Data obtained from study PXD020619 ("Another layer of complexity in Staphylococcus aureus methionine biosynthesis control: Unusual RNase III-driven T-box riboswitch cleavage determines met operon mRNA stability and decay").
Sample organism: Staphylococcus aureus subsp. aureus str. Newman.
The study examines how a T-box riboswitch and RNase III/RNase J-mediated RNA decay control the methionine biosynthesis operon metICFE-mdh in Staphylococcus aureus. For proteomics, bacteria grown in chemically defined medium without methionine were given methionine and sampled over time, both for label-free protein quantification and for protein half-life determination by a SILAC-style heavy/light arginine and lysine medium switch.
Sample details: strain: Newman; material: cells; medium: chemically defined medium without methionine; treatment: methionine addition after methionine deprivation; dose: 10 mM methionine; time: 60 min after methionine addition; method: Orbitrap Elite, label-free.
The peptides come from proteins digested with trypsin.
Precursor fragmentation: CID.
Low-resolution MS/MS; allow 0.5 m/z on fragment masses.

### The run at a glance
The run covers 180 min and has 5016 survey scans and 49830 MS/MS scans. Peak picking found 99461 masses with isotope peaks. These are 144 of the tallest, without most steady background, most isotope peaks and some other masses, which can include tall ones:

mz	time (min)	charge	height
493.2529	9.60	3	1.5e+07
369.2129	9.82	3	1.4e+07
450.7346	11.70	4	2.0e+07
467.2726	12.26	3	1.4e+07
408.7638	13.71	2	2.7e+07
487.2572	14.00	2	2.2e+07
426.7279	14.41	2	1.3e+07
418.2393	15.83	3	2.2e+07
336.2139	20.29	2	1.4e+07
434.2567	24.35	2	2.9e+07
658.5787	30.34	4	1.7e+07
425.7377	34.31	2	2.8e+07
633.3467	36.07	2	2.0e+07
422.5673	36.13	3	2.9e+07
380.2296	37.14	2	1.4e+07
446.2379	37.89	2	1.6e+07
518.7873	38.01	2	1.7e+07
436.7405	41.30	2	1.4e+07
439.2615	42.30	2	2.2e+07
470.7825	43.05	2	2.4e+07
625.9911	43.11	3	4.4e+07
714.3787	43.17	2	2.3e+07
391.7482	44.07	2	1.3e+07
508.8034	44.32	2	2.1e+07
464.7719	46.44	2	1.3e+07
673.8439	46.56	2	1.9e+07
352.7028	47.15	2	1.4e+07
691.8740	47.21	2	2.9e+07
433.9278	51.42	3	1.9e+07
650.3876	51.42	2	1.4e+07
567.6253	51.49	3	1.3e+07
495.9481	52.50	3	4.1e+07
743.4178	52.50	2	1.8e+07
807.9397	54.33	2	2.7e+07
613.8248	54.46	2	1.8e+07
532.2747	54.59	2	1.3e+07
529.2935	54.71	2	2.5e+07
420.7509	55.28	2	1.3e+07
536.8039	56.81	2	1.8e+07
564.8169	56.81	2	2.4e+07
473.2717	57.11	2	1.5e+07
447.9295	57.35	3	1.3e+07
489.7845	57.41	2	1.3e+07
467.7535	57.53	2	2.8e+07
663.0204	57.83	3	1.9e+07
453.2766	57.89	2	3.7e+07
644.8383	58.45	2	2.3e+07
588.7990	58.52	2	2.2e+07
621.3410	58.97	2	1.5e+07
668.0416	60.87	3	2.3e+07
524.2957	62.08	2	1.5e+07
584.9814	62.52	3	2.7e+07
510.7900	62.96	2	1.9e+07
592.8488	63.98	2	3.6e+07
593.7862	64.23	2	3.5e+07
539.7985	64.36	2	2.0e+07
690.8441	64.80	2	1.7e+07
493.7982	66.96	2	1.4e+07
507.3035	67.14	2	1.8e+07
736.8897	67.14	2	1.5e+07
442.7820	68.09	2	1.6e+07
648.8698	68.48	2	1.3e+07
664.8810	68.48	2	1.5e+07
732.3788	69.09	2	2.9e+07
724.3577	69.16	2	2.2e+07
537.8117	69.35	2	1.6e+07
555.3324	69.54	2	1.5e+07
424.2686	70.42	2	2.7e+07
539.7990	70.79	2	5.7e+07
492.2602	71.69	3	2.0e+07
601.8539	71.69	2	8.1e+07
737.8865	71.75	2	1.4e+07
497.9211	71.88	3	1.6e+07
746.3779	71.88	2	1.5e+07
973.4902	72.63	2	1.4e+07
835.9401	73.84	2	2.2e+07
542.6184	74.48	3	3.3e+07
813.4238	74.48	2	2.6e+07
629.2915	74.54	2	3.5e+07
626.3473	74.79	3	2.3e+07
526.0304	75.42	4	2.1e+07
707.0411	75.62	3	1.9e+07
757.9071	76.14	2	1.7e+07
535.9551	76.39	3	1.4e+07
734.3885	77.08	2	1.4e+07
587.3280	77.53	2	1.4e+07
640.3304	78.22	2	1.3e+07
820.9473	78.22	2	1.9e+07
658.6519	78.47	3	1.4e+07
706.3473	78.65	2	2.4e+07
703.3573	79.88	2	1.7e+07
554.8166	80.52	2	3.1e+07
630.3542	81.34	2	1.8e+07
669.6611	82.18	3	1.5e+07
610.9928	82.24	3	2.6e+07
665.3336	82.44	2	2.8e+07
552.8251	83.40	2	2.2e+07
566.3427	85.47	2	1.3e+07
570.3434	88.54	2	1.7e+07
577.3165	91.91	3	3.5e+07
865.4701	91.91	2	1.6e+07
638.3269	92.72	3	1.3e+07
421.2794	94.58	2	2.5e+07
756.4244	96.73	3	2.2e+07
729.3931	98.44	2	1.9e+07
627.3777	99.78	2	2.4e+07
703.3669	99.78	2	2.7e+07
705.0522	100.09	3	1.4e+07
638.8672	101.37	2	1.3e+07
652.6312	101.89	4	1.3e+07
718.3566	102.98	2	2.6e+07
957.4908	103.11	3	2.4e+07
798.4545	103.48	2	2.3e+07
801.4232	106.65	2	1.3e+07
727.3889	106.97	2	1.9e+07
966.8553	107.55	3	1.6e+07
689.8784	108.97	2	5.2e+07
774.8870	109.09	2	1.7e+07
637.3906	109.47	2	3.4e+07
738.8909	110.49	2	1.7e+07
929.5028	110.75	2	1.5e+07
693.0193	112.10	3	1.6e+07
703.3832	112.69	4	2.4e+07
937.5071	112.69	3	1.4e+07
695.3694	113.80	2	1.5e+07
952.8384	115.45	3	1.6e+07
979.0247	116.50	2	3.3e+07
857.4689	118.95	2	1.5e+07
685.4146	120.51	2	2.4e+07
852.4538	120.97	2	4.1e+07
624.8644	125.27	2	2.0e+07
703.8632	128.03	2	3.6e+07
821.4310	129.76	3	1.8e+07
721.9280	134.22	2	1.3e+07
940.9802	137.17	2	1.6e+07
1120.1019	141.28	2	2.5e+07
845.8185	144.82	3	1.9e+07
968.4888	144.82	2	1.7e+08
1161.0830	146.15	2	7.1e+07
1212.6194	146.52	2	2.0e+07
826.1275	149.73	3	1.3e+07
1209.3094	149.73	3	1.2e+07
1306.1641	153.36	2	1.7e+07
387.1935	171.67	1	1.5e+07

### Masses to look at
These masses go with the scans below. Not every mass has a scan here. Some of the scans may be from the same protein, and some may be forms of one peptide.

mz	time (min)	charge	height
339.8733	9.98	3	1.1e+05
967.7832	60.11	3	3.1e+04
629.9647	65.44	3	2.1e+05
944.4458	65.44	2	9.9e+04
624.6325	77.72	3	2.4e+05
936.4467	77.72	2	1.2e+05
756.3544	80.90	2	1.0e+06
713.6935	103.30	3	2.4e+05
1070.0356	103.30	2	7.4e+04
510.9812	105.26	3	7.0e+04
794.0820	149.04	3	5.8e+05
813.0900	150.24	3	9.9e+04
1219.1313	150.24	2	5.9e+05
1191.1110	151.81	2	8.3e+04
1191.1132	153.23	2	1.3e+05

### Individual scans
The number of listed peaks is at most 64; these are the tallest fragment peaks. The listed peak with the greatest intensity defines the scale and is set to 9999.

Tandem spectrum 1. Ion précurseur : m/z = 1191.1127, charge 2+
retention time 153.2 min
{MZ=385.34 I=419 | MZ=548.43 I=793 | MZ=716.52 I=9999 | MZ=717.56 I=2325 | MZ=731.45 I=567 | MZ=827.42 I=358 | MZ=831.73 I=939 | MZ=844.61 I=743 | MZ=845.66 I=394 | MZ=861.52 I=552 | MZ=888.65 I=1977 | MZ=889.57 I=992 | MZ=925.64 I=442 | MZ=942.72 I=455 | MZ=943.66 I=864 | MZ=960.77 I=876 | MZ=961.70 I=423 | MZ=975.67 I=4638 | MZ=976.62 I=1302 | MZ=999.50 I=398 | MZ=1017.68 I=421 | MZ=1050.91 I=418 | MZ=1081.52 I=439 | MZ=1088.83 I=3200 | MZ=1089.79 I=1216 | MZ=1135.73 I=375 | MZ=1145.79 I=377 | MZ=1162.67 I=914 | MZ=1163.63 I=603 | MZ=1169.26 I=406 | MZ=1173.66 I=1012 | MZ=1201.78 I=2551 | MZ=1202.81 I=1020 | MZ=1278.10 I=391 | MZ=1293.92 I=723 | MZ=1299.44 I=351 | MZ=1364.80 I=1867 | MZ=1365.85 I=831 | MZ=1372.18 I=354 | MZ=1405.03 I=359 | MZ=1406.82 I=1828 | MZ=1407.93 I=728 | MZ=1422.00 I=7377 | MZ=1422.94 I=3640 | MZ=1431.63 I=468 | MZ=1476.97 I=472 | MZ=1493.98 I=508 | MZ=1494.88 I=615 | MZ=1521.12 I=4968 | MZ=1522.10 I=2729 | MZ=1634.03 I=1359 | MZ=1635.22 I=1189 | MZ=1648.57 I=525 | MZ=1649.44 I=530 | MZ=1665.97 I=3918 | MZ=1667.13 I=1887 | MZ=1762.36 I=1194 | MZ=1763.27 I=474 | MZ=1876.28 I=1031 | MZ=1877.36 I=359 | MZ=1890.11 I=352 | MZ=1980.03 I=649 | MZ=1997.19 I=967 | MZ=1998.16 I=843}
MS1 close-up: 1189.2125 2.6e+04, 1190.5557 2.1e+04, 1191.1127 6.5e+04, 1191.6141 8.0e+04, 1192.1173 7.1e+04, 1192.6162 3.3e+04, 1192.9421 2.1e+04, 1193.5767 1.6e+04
Best match: GYN[Deamidated]AVNQIVGYLLSGDPAYIPR (confidence 0.60); or GYNAVN[Deamidated]QIVGYLLSGDPAYIPR (confidence 0.20); or GYNAVNQ[Deamidated]IVGYLLSGDPAYIPR (confidence 0.10)
The doubt is over which residue is modified.
Fragment assignments (best match): y3 (385.34), y4 (548.43), y6 (716.52), y6 iso1 (717.56), b7-NH3 (731.45), y7 (831.73), b8-NH3 (844.61), b8-NH3 iso1 (845.66), b8 (861.52), y8 (888.65), y8 iso1 (889.57), b9-H2O (942.72), b9-NH3 (943.66), b9 (960.77), b9 iso1 (961.70), y9 (975.67), y9 iso1 (976.62), b10-H2O (999.50), b10 (1017.68), y20 2+ (1081.52), y10 (1088.83), y10 iso1 (1089.79), b11-H2O or y21 2+ (1162.67), y11 (1201.78), y11 iso1 (1202.81), b12 (1293.92), y12 (1364.80), y12 iso1 (1365.85), y13-NH3 (1405.03), b13 (1406.82), b13 iso1 (1407.93), y13 (1422.00), y13 iso1 (1422.94), b14-NH3 (1476.97), b14 (1493.98), y14 (1521.12), y14 iso1 (1522.10), y15 (1634.03), y15 iso1 (1635.22), b16 (1665.97), b16 iso1 (1667.13), y16 (1762.36), y16 iso1 (1763.27), y17 (1876.28), y17 iso1 (1877.36), b19-NH3 (1980.03), b19 (1997.19), b19 iso1 (1998.16)

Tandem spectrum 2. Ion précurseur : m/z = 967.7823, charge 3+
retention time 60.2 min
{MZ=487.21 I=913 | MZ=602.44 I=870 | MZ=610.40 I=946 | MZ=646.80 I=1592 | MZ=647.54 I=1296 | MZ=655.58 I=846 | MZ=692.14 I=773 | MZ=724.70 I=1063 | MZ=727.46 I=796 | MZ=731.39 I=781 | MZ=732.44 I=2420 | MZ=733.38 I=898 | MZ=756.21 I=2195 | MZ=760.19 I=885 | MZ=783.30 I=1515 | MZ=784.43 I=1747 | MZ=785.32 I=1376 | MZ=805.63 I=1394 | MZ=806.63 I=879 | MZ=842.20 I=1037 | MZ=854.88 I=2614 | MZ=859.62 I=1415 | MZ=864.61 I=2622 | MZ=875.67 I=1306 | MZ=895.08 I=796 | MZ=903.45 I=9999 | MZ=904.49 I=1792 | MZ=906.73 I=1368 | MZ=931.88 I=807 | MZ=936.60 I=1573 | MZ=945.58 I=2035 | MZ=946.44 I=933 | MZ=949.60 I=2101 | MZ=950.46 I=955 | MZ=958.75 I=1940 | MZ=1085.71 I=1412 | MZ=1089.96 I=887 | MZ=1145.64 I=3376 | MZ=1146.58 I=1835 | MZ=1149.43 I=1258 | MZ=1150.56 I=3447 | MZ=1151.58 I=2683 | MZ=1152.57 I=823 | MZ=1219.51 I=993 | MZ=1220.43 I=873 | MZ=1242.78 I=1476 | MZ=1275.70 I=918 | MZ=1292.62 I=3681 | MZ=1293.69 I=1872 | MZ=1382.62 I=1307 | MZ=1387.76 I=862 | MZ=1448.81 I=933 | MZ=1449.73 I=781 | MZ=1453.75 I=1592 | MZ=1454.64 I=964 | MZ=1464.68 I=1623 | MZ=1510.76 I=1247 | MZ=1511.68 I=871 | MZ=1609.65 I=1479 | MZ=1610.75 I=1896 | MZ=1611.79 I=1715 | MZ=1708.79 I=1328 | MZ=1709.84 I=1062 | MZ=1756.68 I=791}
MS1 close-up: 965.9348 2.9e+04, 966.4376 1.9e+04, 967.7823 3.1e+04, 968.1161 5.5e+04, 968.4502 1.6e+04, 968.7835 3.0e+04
Best match: VYRPTDENDEYAGVFGDNGAENVNKK (confidence 0.90)
Fragment assignments: y5 (602.44), b10 2+ (610.40), b11 2+ (692.14), b12 2+ (727.46), y6 (731.39), b6 (732.44), b6 iso1 (733.38), b13 2+ (756.21), y7-H2O (784.43), b14 2+ (805.63), y16 2+ (842.20), y8 (859.62), y17 2+ (906.73), y20 2+ (1085.71), y11 (1145.64), y11 iso1 (1146.58), b21 2+ (1150.56), b10 (1219.51), b10 iso1 (1220.43), y12-NH3 (1275.70), y12 (1292.62), y12 iso1 (1293.69), b11 (1382.62), y14 (1448.81), y14 iso1 (1449.73), b12 (1453.75), b12 iso1 (1454.64), b13 (1510.76), b13 iso1 (1511.68), b14 (1609.65), b15 (1756.68)

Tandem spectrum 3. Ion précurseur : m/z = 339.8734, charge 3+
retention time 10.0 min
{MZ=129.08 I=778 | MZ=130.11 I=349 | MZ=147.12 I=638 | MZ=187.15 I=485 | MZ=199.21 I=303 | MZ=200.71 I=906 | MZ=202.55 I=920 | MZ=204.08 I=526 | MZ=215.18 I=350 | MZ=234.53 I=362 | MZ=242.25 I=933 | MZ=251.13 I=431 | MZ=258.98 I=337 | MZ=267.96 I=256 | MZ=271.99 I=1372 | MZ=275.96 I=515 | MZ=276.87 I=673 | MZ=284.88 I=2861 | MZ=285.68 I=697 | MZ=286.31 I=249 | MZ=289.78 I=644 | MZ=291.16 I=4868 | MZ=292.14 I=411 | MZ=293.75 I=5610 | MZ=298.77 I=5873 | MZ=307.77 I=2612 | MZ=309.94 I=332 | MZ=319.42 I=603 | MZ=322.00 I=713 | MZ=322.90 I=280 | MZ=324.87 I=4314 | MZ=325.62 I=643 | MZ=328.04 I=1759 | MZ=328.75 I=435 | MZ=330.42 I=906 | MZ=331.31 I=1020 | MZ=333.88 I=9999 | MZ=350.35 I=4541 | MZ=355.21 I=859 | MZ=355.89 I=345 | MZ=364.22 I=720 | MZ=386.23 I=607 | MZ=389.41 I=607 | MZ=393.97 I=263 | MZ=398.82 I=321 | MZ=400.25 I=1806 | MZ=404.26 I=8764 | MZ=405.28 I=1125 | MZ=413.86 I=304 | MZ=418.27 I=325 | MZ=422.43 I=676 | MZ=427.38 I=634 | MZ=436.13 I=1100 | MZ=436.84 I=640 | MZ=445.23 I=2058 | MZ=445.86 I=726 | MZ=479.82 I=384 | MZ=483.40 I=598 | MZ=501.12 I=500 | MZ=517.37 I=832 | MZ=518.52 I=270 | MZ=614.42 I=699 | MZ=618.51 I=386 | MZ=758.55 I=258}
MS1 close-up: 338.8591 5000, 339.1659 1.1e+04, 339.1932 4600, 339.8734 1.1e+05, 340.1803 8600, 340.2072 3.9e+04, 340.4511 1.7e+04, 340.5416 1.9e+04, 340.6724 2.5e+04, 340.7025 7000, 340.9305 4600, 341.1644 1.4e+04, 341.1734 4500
Best match: RKDTLLSGK (confidence 0.99)
Fragment assignments: y1 (147.12), y2-NH3 (187.15), b3 2+ (200.71), y4 2+ (202.55), y2 (204.08), b4-H2O 2+ (242.25), y3 (291.16), b5-H2O 2+ (298.77), b5 2+ (307.77), p-H2O 3+ (333.88), b6-H2O 2+ (355.21), b6 2+ (364.22), b3 (400.25), y4 (404.26), y4 iso1 (405.28), b8 2+ (436.13), y5 (517.37), y5 iso1 (518.52), b5 (614.42), y6 (618.51)

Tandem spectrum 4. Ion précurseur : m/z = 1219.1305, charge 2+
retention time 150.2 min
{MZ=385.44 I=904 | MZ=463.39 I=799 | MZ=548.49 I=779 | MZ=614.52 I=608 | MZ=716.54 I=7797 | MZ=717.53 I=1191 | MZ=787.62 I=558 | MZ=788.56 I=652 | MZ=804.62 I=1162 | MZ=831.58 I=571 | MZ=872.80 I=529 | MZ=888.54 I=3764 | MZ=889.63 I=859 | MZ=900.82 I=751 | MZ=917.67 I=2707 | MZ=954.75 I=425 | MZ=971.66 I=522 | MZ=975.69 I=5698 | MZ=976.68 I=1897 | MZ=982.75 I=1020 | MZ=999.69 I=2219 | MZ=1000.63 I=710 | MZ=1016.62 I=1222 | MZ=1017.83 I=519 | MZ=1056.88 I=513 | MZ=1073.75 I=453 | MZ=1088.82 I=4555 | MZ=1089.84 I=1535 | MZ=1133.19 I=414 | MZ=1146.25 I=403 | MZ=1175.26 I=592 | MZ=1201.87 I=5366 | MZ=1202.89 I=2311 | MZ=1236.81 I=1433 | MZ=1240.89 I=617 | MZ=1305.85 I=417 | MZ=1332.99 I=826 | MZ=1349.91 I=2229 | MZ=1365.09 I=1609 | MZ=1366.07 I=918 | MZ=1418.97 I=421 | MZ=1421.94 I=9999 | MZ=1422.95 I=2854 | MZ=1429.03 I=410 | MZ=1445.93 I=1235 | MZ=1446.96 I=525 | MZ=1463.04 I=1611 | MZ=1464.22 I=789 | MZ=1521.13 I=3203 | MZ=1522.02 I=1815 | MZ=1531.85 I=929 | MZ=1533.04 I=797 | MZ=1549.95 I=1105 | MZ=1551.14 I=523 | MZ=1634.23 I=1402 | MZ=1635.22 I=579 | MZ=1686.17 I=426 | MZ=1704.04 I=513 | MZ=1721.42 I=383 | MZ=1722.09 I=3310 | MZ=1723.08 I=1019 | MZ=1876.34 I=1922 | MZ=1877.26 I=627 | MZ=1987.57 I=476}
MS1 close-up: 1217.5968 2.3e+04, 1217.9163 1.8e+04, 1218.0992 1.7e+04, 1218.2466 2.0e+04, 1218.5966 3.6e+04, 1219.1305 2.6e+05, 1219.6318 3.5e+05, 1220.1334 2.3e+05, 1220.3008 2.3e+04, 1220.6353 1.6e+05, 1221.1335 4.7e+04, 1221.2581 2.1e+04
Best match: [Carbamidomethyl]-GYNAVNQIVGYLLSGDPAYIPR (confidence 0.60)
Fragment assignments: y3 (385.44), b4 (463.39), y4 (548.49), y6 (716.54), y6 iso1 (717.53), b7-NH3 (787.62), b7 (804.62), y7 (831.58), y16-H2O 2+ (872.80), y8 (888.54), b8-NH3 (900.82), b8 (917.67), y9 (975.69), y9 iso1 (976.68), b9-NH3 (999.69), b9-NH3 iso1 (1000.63), b9 (1016.62), b10-NH3 (1056.88), b10 (1073.75), y10 (1088.82), y10 iso1 (1089.84), y11 (1201.87), y11 iso1 (1202.89), b11 (1236.81), b12-NH3 (1332.99), b12 (1349.91), y12 (1365.09), y12 iso1 (1366.07), y13 (1421.94), y13 iso1 (1422.95), b13-NH3 (1445.93), b13-NH3 iso1 (1446.96), b13 (1463.04), b13 iso1 (1464.22), y14 (1521.13), y14 iso1 (1522.02), b14 (1549.95), b14 iso1 (1551.14), y15 (1634.23), y15 iso1 (1635.22), b16-H2O (1704.04), b16 (1722.09), b16 iso1 (1723.08), y17 (1876.34), y17 iso1 (1877.26)

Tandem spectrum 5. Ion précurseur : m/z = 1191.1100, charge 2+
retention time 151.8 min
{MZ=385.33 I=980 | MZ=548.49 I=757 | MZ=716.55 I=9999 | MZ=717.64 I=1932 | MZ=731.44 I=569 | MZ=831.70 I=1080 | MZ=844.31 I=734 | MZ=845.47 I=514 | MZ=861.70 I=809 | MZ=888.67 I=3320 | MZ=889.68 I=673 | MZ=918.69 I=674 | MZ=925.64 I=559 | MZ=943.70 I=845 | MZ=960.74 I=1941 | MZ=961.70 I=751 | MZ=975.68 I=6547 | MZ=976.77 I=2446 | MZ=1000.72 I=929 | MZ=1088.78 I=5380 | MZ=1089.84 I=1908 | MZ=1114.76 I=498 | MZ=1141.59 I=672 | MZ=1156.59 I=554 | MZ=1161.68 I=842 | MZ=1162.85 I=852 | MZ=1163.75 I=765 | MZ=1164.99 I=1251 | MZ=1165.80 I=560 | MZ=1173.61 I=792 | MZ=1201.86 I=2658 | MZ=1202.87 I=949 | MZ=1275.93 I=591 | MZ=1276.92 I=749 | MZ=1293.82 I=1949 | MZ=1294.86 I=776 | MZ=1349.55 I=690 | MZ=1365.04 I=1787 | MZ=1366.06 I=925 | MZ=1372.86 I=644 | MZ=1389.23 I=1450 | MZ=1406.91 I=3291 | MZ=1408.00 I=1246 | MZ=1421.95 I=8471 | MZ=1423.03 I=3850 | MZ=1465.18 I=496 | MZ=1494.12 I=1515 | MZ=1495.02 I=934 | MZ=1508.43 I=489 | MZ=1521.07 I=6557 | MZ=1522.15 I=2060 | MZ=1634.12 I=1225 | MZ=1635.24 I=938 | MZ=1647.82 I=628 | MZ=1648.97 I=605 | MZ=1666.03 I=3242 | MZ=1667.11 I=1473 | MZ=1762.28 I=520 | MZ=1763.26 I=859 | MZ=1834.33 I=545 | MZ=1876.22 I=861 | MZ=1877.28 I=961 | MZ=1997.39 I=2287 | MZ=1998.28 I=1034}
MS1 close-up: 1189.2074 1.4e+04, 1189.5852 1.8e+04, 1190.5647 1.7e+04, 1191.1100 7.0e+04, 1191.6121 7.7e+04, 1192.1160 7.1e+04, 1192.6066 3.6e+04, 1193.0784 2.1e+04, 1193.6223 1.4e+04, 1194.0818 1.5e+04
Best match: GYN[Deamidated]AVNQIVGYLLSGDPAYIPR (confidence 0.50); or GYNAVN[Deamidated]QIVGYLLSGDPAYIPR (confidence 0.30); or GYNAVNQ[Deamidated]IVGYLLSGDPAYIPR (confidence 0.15)
The doubt is over which residue is modified.
Fragment assignments (best match): y3 (385.33), y4 (548.49), y6 (716.55), y6 iso1 (717.64), b7-NH3 (731.44), y7 (831.70), b8 (861.70), y8 (888.67), y8 iso1 (889.68), b9-NH3 (943.70), b9 (960.74), b9 iso1 (961.70), y9 (975.68), y9 iso1 (976.77), b10-NH3 (1000.72), y10 (1088.78), y10 iso1 (1089.84), y21 2+ or b11-H2O (1162.85), y11 (1201.86), y11 iso1 (1202.87), b12-H2O (1275.93), b12-NH3 (1276.92), b12 (1293.82), b12 iso1 (1294.86), y12 (1365.04), y12 iso1 (1366.06), b13 (1406.91), b13 iso1 (1408.00), y13 (1421.95), y13 iso1 (1423.03), b14 (1494.12), b14 iso1 (1495.02), y14 (1521.07), y14 iso1 (1522.15), y15 (1634.12), y15 iso1 (1635.24), b16 (1666.03), b16 iso1 (1667.11), y16 (1762.28), b17 (1763.26), y17 (1876.22), y17 iso1 (1877.28)

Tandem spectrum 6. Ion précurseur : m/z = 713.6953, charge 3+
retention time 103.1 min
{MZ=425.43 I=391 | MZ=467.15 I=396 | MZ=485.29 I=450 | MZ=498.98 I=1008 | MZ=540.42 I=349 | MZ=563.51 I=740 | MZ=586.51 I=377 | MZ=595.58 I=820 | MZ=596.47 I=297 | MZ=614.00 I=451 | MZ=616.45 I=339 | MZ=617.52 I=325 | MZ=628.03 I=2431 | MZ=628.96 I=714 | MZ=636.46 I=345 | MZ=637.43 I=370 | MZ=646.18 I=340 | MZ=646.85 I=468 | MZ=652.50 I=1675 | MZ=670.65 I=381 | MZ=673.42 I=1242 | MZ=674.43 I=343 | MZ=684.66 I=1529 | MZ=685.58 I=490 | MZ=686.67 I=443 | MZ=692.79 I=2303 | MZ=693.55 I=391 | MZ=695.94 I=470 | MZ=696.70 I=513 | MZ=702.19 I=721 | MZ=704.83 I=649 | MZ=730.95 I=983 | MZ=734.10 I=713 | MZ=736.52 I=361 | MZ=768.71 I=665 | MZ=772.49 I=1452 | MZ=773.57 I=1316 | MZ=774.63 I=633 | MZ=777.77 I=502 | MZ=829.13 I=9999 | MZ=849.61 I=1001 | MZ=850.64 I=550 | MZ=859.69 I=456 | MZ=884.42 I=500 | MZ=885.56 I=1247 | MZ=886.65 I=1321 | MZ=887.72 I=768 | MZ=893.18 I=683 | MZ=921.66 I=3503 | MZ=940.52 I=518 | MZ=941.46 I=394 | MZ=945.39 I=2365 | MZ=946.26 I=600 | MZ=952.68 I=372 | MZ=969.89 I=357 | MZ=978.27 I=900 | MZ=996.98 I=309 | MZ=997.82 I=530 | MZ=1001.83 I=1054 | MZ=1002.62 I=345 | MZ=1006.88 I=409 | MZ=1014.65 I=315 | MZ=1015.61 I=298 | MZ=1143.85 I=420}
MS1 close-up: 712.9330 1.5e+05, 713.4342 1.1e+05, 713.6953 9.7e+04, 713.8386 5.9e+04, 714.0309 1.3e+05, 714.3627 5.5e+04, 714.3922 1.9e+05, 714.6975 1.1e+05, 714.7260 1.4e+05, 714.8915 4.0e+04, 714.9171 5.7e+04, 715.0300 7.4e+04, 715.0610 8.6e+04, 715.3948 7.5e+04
Best match: HIDRDVIM[Oxidation]EELVSYYLK (confidence 0.99)
Fragment assignments: b8 2+ or y8-H2O 2+ (498.98), b10 2+ (628.03), b5 (637.43), y5 (673.42), y5 iso1 (674.43), b11 2+ (684.66), b12 2+ (734.10), b6 (736.52), y6 (772.49), b7 (849.61), b7 iso1 (850.64), y7 (885.56), b15 2+ (940.52), y15 2+ (945.39), y16 2+ (1001.83), y8 (1014.65)

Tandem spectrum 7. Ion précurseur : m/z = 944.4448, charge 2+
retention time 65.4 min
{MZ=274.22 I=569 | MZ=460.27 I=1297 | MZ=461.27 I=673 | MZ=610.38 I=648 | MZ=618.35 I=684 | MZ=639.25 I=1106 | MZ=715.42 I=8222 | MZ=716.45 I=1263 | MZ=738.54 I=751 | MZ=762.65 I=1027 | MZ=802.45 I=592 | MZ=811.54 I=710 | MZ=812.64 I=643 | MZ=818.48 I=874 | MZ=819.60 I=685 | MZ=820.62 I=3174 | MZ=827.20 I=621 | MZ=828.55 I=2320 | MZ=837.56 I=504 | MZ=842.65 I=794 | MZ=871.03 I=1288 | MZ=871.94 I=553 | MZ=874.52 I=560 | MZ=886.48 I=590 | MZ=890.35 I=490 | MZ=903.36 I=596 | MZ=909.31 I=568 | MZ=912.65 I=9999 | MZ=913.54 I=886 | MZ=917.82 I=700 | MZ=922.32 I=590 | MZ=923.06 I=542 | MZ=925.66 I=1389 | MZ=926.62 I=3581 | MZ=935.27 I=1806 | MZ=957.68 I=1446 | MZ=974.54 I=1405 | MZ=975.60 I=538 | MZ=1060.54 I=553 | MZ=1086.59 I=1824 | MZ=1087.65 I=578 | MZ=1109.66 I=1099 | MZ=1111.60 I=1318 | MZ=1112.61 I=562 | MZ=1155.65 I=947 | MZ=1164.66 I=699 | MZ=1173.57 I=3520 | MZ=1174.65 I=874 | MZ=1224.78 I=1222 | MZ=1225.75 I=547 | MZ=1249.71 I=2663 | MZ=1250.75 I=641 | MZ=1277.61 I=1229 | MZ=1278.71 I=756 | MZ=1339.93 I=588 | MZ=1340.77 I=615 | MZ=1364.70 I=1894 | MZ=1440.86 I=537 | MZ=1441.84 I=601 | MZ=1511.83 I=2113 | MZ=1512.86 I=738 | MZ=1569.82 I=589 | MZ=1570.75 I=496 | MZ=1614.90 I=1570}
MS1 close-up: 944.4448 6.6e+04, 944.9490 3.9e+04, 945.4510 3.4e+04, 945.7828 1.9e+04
Best match: TM[Oxidation]KFDYEELPTQDVR (confidence 0.99)
Fragment assignments: y2 (274.22), y5 (618.35), b5 (639.25), y6 (715.42), y6 iso1 (716.45), b6 (802.45), y13 2+ (820.62), y7 (828.55), p-H2O 2+ (935.27), y8 (957.68), b8 (1060.54), y9 (1086.59), y9 iso1 (1087.65), b9-H2O (1155.65), b9 (1173.57), b9 iso1 (1174.65), y10 (1249.71), y10 iso1 (1250.75), y11 (1364.70), y12 (1511.83), y12 iso1 (1512.86), b13 (1614.90)

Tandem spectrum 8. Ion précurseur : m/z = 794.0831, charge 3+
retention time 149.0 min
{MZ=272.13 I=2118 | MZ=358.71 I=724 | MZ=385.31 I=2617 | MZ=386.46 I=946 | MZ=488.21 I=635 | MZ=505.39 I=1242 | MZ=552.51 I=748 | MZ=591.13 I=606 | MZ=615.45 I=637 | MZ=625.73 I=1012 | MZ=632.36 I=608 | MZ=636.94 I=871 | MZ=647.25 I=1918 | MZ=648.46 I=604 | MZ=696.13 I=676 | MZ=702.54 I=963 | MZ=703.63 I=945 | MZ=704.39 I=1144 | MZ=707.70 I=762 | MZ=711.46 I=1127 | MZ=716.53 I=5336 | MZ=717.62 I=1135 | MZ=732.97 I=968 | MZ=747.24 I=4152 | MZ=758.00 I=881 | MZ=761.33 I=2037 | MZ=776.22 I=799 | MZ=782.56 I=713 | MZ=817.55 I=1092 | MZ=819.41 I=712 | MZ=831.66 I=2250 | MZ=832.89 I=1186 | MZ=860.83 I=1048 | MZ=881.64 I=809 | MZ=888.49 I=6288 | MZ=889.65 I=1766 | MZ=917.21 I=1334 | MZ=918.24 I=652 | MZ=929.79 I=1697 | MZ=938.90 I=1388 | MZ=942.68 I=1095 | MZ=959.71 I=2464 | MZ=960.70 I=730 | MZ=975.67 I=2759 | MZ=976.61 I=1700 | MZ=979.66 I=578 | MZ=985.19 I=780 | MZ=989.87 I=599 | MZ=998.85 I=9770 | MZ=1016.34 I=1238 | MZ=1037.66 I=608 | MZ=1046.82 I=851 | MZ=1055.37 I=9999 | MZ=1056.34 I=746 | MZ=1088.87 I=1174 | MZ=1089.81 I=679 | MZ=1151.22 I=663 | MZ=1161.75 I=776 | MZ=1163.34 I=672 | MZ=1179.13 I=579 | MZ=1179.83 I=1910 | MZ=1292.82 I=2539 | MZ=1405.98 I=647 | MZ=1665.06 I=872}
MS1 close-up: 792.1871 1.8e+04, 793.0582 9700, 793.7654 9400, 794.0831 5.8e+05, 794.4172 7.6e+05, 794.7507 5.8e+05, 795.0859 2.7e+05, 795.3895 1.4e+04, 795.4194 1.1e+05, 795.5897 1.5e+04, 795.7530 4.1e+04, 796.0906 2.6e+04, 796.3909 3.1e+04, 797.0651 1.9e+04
Best match: GYNAVNQIVGYLLSGDPAYIPR (confidence 0.99)
Fragment assignments: y2 (272.13), y6 2+ (358.71), y3 (385.31), y3 iso1 (386.46), b5 (505.39), b12 2+ (647.25), y13-H2O 2+ (702.54), y13 2+ (711.46), y6 (716.53), y6 iso1 (717.62), b14 2+ (747.24), y14 2+ (761.33), y15 2+ (817.55), y7 (831.66), y16 2+ or b17 2+ (881.64), y8 (888.49), y8 iso1 (889.65), b18 2+ (917.21), y17-H2O 2+ (929.79), y17 2+ (938.90), b9-NH3 (942.68), b9 (959.71), b9 iso1 (960.70), y9 (975.67), y9 iso1 (976.61), b19-H2O 2+ (989.87), b19 2+ (998.85), b20 2+ (1055.37), y10 (1088.87), y10 iso1 (1089.81), b11-H2O (1161.75), b11 (1179.83), b12 (1292.82), b13 (1405.98), b16 (1665.06)

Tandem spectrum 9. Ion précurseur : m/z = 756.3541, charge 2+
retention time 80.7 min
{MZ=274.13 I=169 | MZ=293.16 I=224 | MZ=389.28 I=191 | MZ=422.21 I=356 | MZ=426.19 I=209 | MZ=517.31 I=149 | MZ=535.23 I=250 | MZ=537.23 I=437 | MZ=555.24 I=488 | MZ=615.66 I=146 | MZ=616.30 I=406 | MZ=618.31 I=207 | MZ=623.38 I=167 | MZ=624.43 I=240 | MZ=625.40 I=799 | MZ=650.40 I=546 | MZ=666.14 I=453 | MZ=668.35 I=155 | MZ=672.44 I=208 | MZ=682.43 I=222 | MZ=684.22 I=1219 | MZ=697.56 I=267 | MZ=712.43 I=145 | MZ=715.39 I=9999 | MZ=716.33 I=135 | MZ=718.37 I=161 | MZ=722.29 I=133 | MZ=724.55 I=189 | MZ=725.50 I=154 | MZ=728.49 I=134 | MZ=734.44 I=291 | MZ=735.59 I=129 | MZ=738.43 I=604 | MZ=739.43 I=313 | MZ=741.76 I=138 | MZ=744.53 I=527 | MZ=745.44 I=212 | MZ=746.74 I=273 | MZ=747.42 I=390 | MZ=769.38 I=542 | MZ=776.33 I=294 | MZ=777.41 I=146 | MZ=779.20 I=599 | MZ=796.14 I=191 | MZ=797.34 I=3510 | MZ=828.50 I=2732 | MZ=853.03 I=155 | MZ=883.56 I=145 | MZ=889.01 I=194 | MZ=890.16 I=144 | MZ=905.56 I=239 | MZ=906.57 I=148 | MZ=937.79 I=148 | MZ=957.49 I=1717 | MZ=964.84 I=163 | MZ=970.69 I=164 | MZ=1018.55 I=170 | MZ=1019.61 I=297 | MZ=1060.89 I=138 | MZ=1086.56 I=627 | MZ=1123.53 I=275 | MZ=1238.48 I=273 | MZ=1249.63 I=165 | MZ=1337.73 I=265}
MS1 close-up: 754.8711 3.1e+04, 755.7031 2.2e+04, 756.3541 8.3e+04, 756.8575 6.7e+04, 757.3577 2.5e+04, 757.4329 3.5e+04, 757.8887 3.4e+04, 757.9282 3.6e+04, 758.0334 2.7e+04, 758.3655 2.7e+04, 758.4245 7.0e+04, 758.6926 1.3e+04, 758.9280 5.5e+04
Against scan 7, the neutral mass is about 376.18 Da lighter. Shared peaks include scan 7's y5, y6, y7, y8 and y9. Moved by the same mass: scan 7's b6 to 426.19 (b3 here), b8 to 684.22 (b5 here), b9 to 797.34 (b6 here), b13 to 1238.48 (b10 here).
Best match: FDYEELPTQDVR (confidence 0.99)
Fragment assignments: y3 (389.28), b3 (426.19), y4 (517.31), b4-H2O (537.23), b4 (555.24), y10-H2O 2+ (616.30), y5 (618.31), y10 2+ (625.40), b5-H2O (666.14), b5 (684.22), y6 (715.39), y6 iso1 (716.33), p-H2O 2+ (747.42), a6 (769.38), b6 (797.34), y7 (828.50), y8 (957.49), y9 (1086.56), b9 (1123.53), b10 (1238.48), b11 (1337.73)

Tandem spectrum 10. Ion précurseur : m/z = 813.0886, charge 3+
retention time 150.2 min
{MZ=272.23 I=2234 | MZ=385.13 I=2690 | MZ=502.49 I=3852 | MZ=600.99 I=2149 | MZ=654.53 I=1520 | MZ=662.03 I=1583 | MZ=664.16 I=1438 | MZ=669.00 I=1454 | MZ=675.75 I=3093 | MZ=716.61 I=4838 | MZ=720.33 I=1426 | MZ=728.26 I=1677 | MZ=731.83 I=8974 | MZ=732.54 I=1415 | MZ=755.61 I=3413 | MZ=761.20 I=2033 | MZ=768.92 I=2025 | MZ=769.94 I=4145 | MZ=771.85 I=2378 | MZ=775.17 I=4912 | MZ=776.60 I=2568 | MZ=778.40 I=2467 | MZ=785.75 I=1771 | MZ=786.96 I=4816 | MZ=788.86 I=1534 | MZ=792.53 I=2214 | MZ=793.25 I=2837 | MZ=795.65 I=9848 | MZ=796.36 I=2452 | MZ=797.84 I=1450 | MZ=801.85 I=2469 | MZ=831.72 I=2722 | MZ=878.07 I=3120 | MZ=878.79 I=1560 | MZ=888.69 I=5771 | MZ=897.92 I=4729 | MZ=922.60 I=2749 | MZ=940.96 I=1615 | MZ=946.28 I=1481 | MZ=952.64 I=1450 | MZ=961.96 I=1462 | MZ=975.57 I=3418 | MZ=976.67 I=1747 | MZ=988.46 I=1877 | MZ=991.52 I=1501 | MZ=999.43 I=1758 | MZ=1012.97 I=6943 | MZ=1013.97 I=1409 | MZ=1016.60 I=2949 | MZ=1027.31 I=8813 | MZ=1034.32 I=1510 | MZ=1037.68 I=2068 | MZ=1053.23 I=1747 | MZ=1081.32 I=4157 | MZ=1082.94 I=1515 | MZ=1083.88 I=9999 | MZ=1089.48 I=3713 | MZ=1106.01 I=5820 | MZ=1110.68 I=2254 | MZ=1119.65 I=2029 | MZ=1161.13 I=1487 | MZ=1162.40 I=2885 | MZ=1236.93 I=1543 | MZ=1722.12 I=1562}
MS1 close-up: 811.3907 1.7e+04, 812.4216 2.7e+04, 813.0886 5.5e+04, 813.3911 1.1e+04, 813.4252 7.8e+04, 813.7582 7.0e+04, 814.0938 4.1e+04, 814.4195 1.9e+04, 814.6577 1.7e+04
Compared with scan 8, this peptide measures about 57.02 Da heavier. Recurring here: scan 8's y2, y3, y6, y7, y8, y9 and y14 2+. Moved by the same mass, divided by the ion's charge: that scan's b9 to 1016.60, b11 to 1236.93, b12 2+ to 675.75, b16 to 1722.12, b19 2+ to 1027.31.
Best match: [Carbamidomethyl]-GYNAVNQIVGYLLSGDPAYIPR (confidence 0.75)
Fragment assignments: y2 (272.23), y3 (385.13), b12 2+ (675.75), y6 (716.61), b13 2+ (731.83), y14 2+ (761.20), y7 (831.72), y8 (888.69), y9 (975.57), y9 iso1 (976.67), y18 2+ (988.46), b9 (1016.60), b19 2+ (1027.31), b20 2+ (1083.88), y21 2+ (1162.40), b11 (1236.93), b16 (1722.12)

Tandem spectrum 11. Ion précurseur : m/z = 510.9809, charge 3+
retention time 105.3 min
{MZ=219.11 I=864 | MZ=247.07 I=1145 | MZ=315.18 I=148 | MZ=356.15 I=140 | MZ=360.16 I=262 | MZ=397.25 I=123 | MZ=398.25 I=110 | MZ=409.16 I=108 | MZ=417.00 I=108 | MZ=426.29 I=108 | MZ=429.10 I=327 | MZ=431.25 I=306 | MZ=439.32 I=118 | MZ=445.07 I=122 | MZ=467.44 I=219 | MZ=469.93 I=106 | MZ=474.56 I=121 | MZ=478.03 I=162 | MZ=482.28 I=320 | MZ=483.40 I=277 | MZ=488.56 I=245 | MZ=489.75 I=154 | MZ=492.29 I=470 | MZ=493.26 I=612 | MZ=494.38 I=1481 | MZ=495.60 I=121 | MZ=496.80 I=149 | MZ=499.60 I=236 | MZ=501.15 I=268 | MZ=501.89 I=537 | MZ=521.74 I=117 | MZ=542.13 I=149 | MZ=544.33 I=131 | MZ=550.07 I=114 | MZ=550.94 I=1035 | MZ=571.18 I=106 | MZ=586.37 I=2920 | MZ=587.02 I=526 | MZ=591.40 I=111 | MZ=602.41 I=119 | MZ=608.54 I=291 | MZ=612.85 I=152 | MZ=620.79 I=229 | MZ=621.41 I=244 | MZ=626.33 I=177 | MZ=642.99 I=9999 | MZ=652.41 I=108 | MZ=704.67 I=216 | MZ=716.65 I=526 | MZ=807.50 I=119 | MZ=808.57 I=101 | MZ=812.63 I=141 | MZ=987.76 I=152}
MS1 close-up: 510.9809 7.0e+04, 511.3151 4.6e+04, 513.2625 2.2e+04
Best match: VFIALPPLYKLEK (confidence 0.99)
Fragment assignments: a2 (219.11), b2 (247.07), b3 (360.16), y11 3+ (429.10), b4 (431.25), y8 2+ (494.38), y9 2+ (550.94), y10 2+ (586.37), y11 2+ (642.99), y12 2+ (716.65)

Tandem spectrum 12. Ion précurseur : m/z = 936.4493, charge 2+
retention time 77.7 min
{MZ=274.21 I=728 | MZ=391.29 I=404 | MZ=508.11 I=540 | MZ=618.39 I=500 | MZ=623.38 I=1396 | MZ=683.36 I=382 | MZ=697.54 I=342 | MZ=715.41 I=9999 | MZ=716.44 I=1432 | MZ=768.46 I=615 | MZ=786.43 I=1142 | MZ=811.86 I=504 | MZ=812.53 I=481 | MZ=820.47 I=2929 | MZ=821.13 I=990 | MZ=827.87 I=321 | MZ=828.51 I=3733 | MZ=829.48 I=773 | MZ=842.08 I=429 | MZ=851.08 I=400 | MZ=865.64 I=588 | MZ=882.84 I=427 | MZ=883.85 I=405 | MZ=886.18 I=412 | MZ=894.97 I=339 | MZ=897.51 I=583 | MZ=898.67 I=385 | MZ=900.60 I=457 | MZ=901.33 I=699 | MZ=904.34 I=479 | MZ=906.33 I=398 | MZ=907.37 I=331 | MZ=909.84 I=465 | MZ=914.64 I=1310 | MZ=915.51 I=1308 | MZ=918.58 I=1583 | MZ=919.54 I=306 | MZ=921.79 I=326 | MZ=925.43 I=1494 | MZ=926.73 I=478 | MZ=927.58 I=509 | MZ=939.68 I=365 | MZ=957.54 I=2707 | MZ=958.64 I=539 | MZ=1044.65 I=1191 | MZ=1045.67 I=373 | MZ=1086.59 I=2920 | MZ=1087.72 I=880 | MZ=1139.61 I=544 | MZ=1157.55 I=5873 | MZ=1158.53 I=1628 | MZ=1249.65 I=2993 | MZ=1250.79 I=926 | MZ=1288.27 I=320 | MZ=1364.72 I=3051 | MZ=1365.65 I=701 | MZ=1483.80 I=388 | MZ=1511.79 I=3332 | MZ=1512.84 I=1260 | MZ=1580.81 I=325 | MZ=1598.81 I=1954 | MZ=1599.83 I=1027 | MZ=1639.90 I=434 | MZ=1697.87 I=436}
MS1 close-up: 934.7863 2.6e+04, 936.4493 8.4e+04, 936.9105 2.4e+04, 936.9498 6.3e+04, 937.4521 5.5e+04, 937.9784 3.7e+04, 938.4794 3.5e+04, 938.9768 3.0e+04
Relative to scan 7, the neutral mass is about 15.99 Da lighter. Recurring here: scan 7's y6, y7, y8, y9, y10, y11, y12 and y13 2+. Moved by the same mass: scan 7's b5 to 623.38, b6 to 786.43, b8 to 1044.65, b9 to 1157.55, b13 to 1598.81.
Best match: TMKFDYEELPTQDVR (confidence 0.99)
Fragment assignments: y2 (274.21), y5 (618.39), b5 (623.38), y6-H2O (697.54), y6 (715.41), y6 iso1 (716.44), b6-H2O (768.46), b6 (786.43), y13 2+ (820.47), y7 (828.51), y7 iso1 (829.48), y14 2+ (886.18), b7-H2O (897.51), b7-H2O iso1 (898.67), b7 (915.51), p-H2O 2+ (927.58), y8-H2O (939.68), y8 (957.54), y8 iso1 (958.64), b8 (1044.65), b8 iso1 (1045.67), y9 (1086.59), y9 iso1 (1087.72), b9-H2O (1139.61), b9 (1157.55), b9 iso1 (1158.53), y10 (1249.65), y10 iso1 (1250.79), y11 (1364.72), y11 iso1 (1365.65), b12 (1483.80), y12 (1511.79), y12 iso1 (1512.84), b13-H2O (1580.81), b13 (1598.81), b13 iso1 (1599.83), y13 (1639.90), b14 (1697.87)

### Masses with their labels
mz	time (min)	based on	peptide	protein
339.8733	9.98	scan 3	RKDTLLSGK	parE
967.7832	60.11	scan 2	VYRPTDENDEYAGVFGDNGAENVNKK	ureB
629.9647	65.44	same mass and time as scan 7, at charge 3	TM[Oxidation]KFDYEELPTQDVR	NWMN_1518
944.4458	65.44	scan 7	TM[Oxidation]KFDYEELPTQDVR	NWMN_1518
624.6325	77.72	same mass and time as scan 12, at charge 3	TMKFDYEELPTQDVR	NWMN_1518
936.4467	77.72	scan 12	TMKFDYEELPTQDVR	NWMN_1518
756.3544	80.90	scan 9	FDYEELPTQDVR	NWMN_1518
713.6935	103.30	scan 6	HIDRDVIM[Oxidation]EELVSYYLK	NWMN_1518
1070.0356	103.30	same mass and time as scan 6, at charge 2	HIDRDVIM[Oxidation]EELVSYYLK	NWMN_1518
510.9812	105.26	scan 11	VFIALPPLYKLEK	parE
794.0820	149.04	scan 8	GYNAVNQIVGYLLSGDPAYIPR	NWMN_1518
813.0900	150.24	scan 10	[Carbamidomethyl]-GYNAVNQIVGYLLSGDPAYIPR (uncertain)	NWMN_1518, if the peptide is right
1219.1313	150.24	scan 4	[Carbamidomethyl]-GYNAVNQIVGYLLSGDPAYIPR (uncertain)	NWMN_1518, if the peptide is right
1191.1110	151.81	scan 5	GYN[Deamidated]AVNQIVGYLLSGDPAYIPR (site uncertain)	NWMN_1518
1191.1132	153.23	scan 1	GYN[Deamidated]AVNQIVGYLLSGDPAYIPR (site uncertain)	NWMN_1518

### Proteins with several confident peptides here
- Scans 1, 5, 6, 7, 8, 9 and 12: 4 peptides of UPF0297 protein NWMN_1518 (NWMN_1518, A6QHF8). These scans cover residues 7-21, 35-56 and 66-82 of its 86 residues. Scans 4 and 10 may belong here too.
- Scans 3 and 11: 2 peptides of DNA topoisomerase 4 subunit B (parE, P0C1S7). These scans cover residues 404-412 and 532-544 of its 663 residues.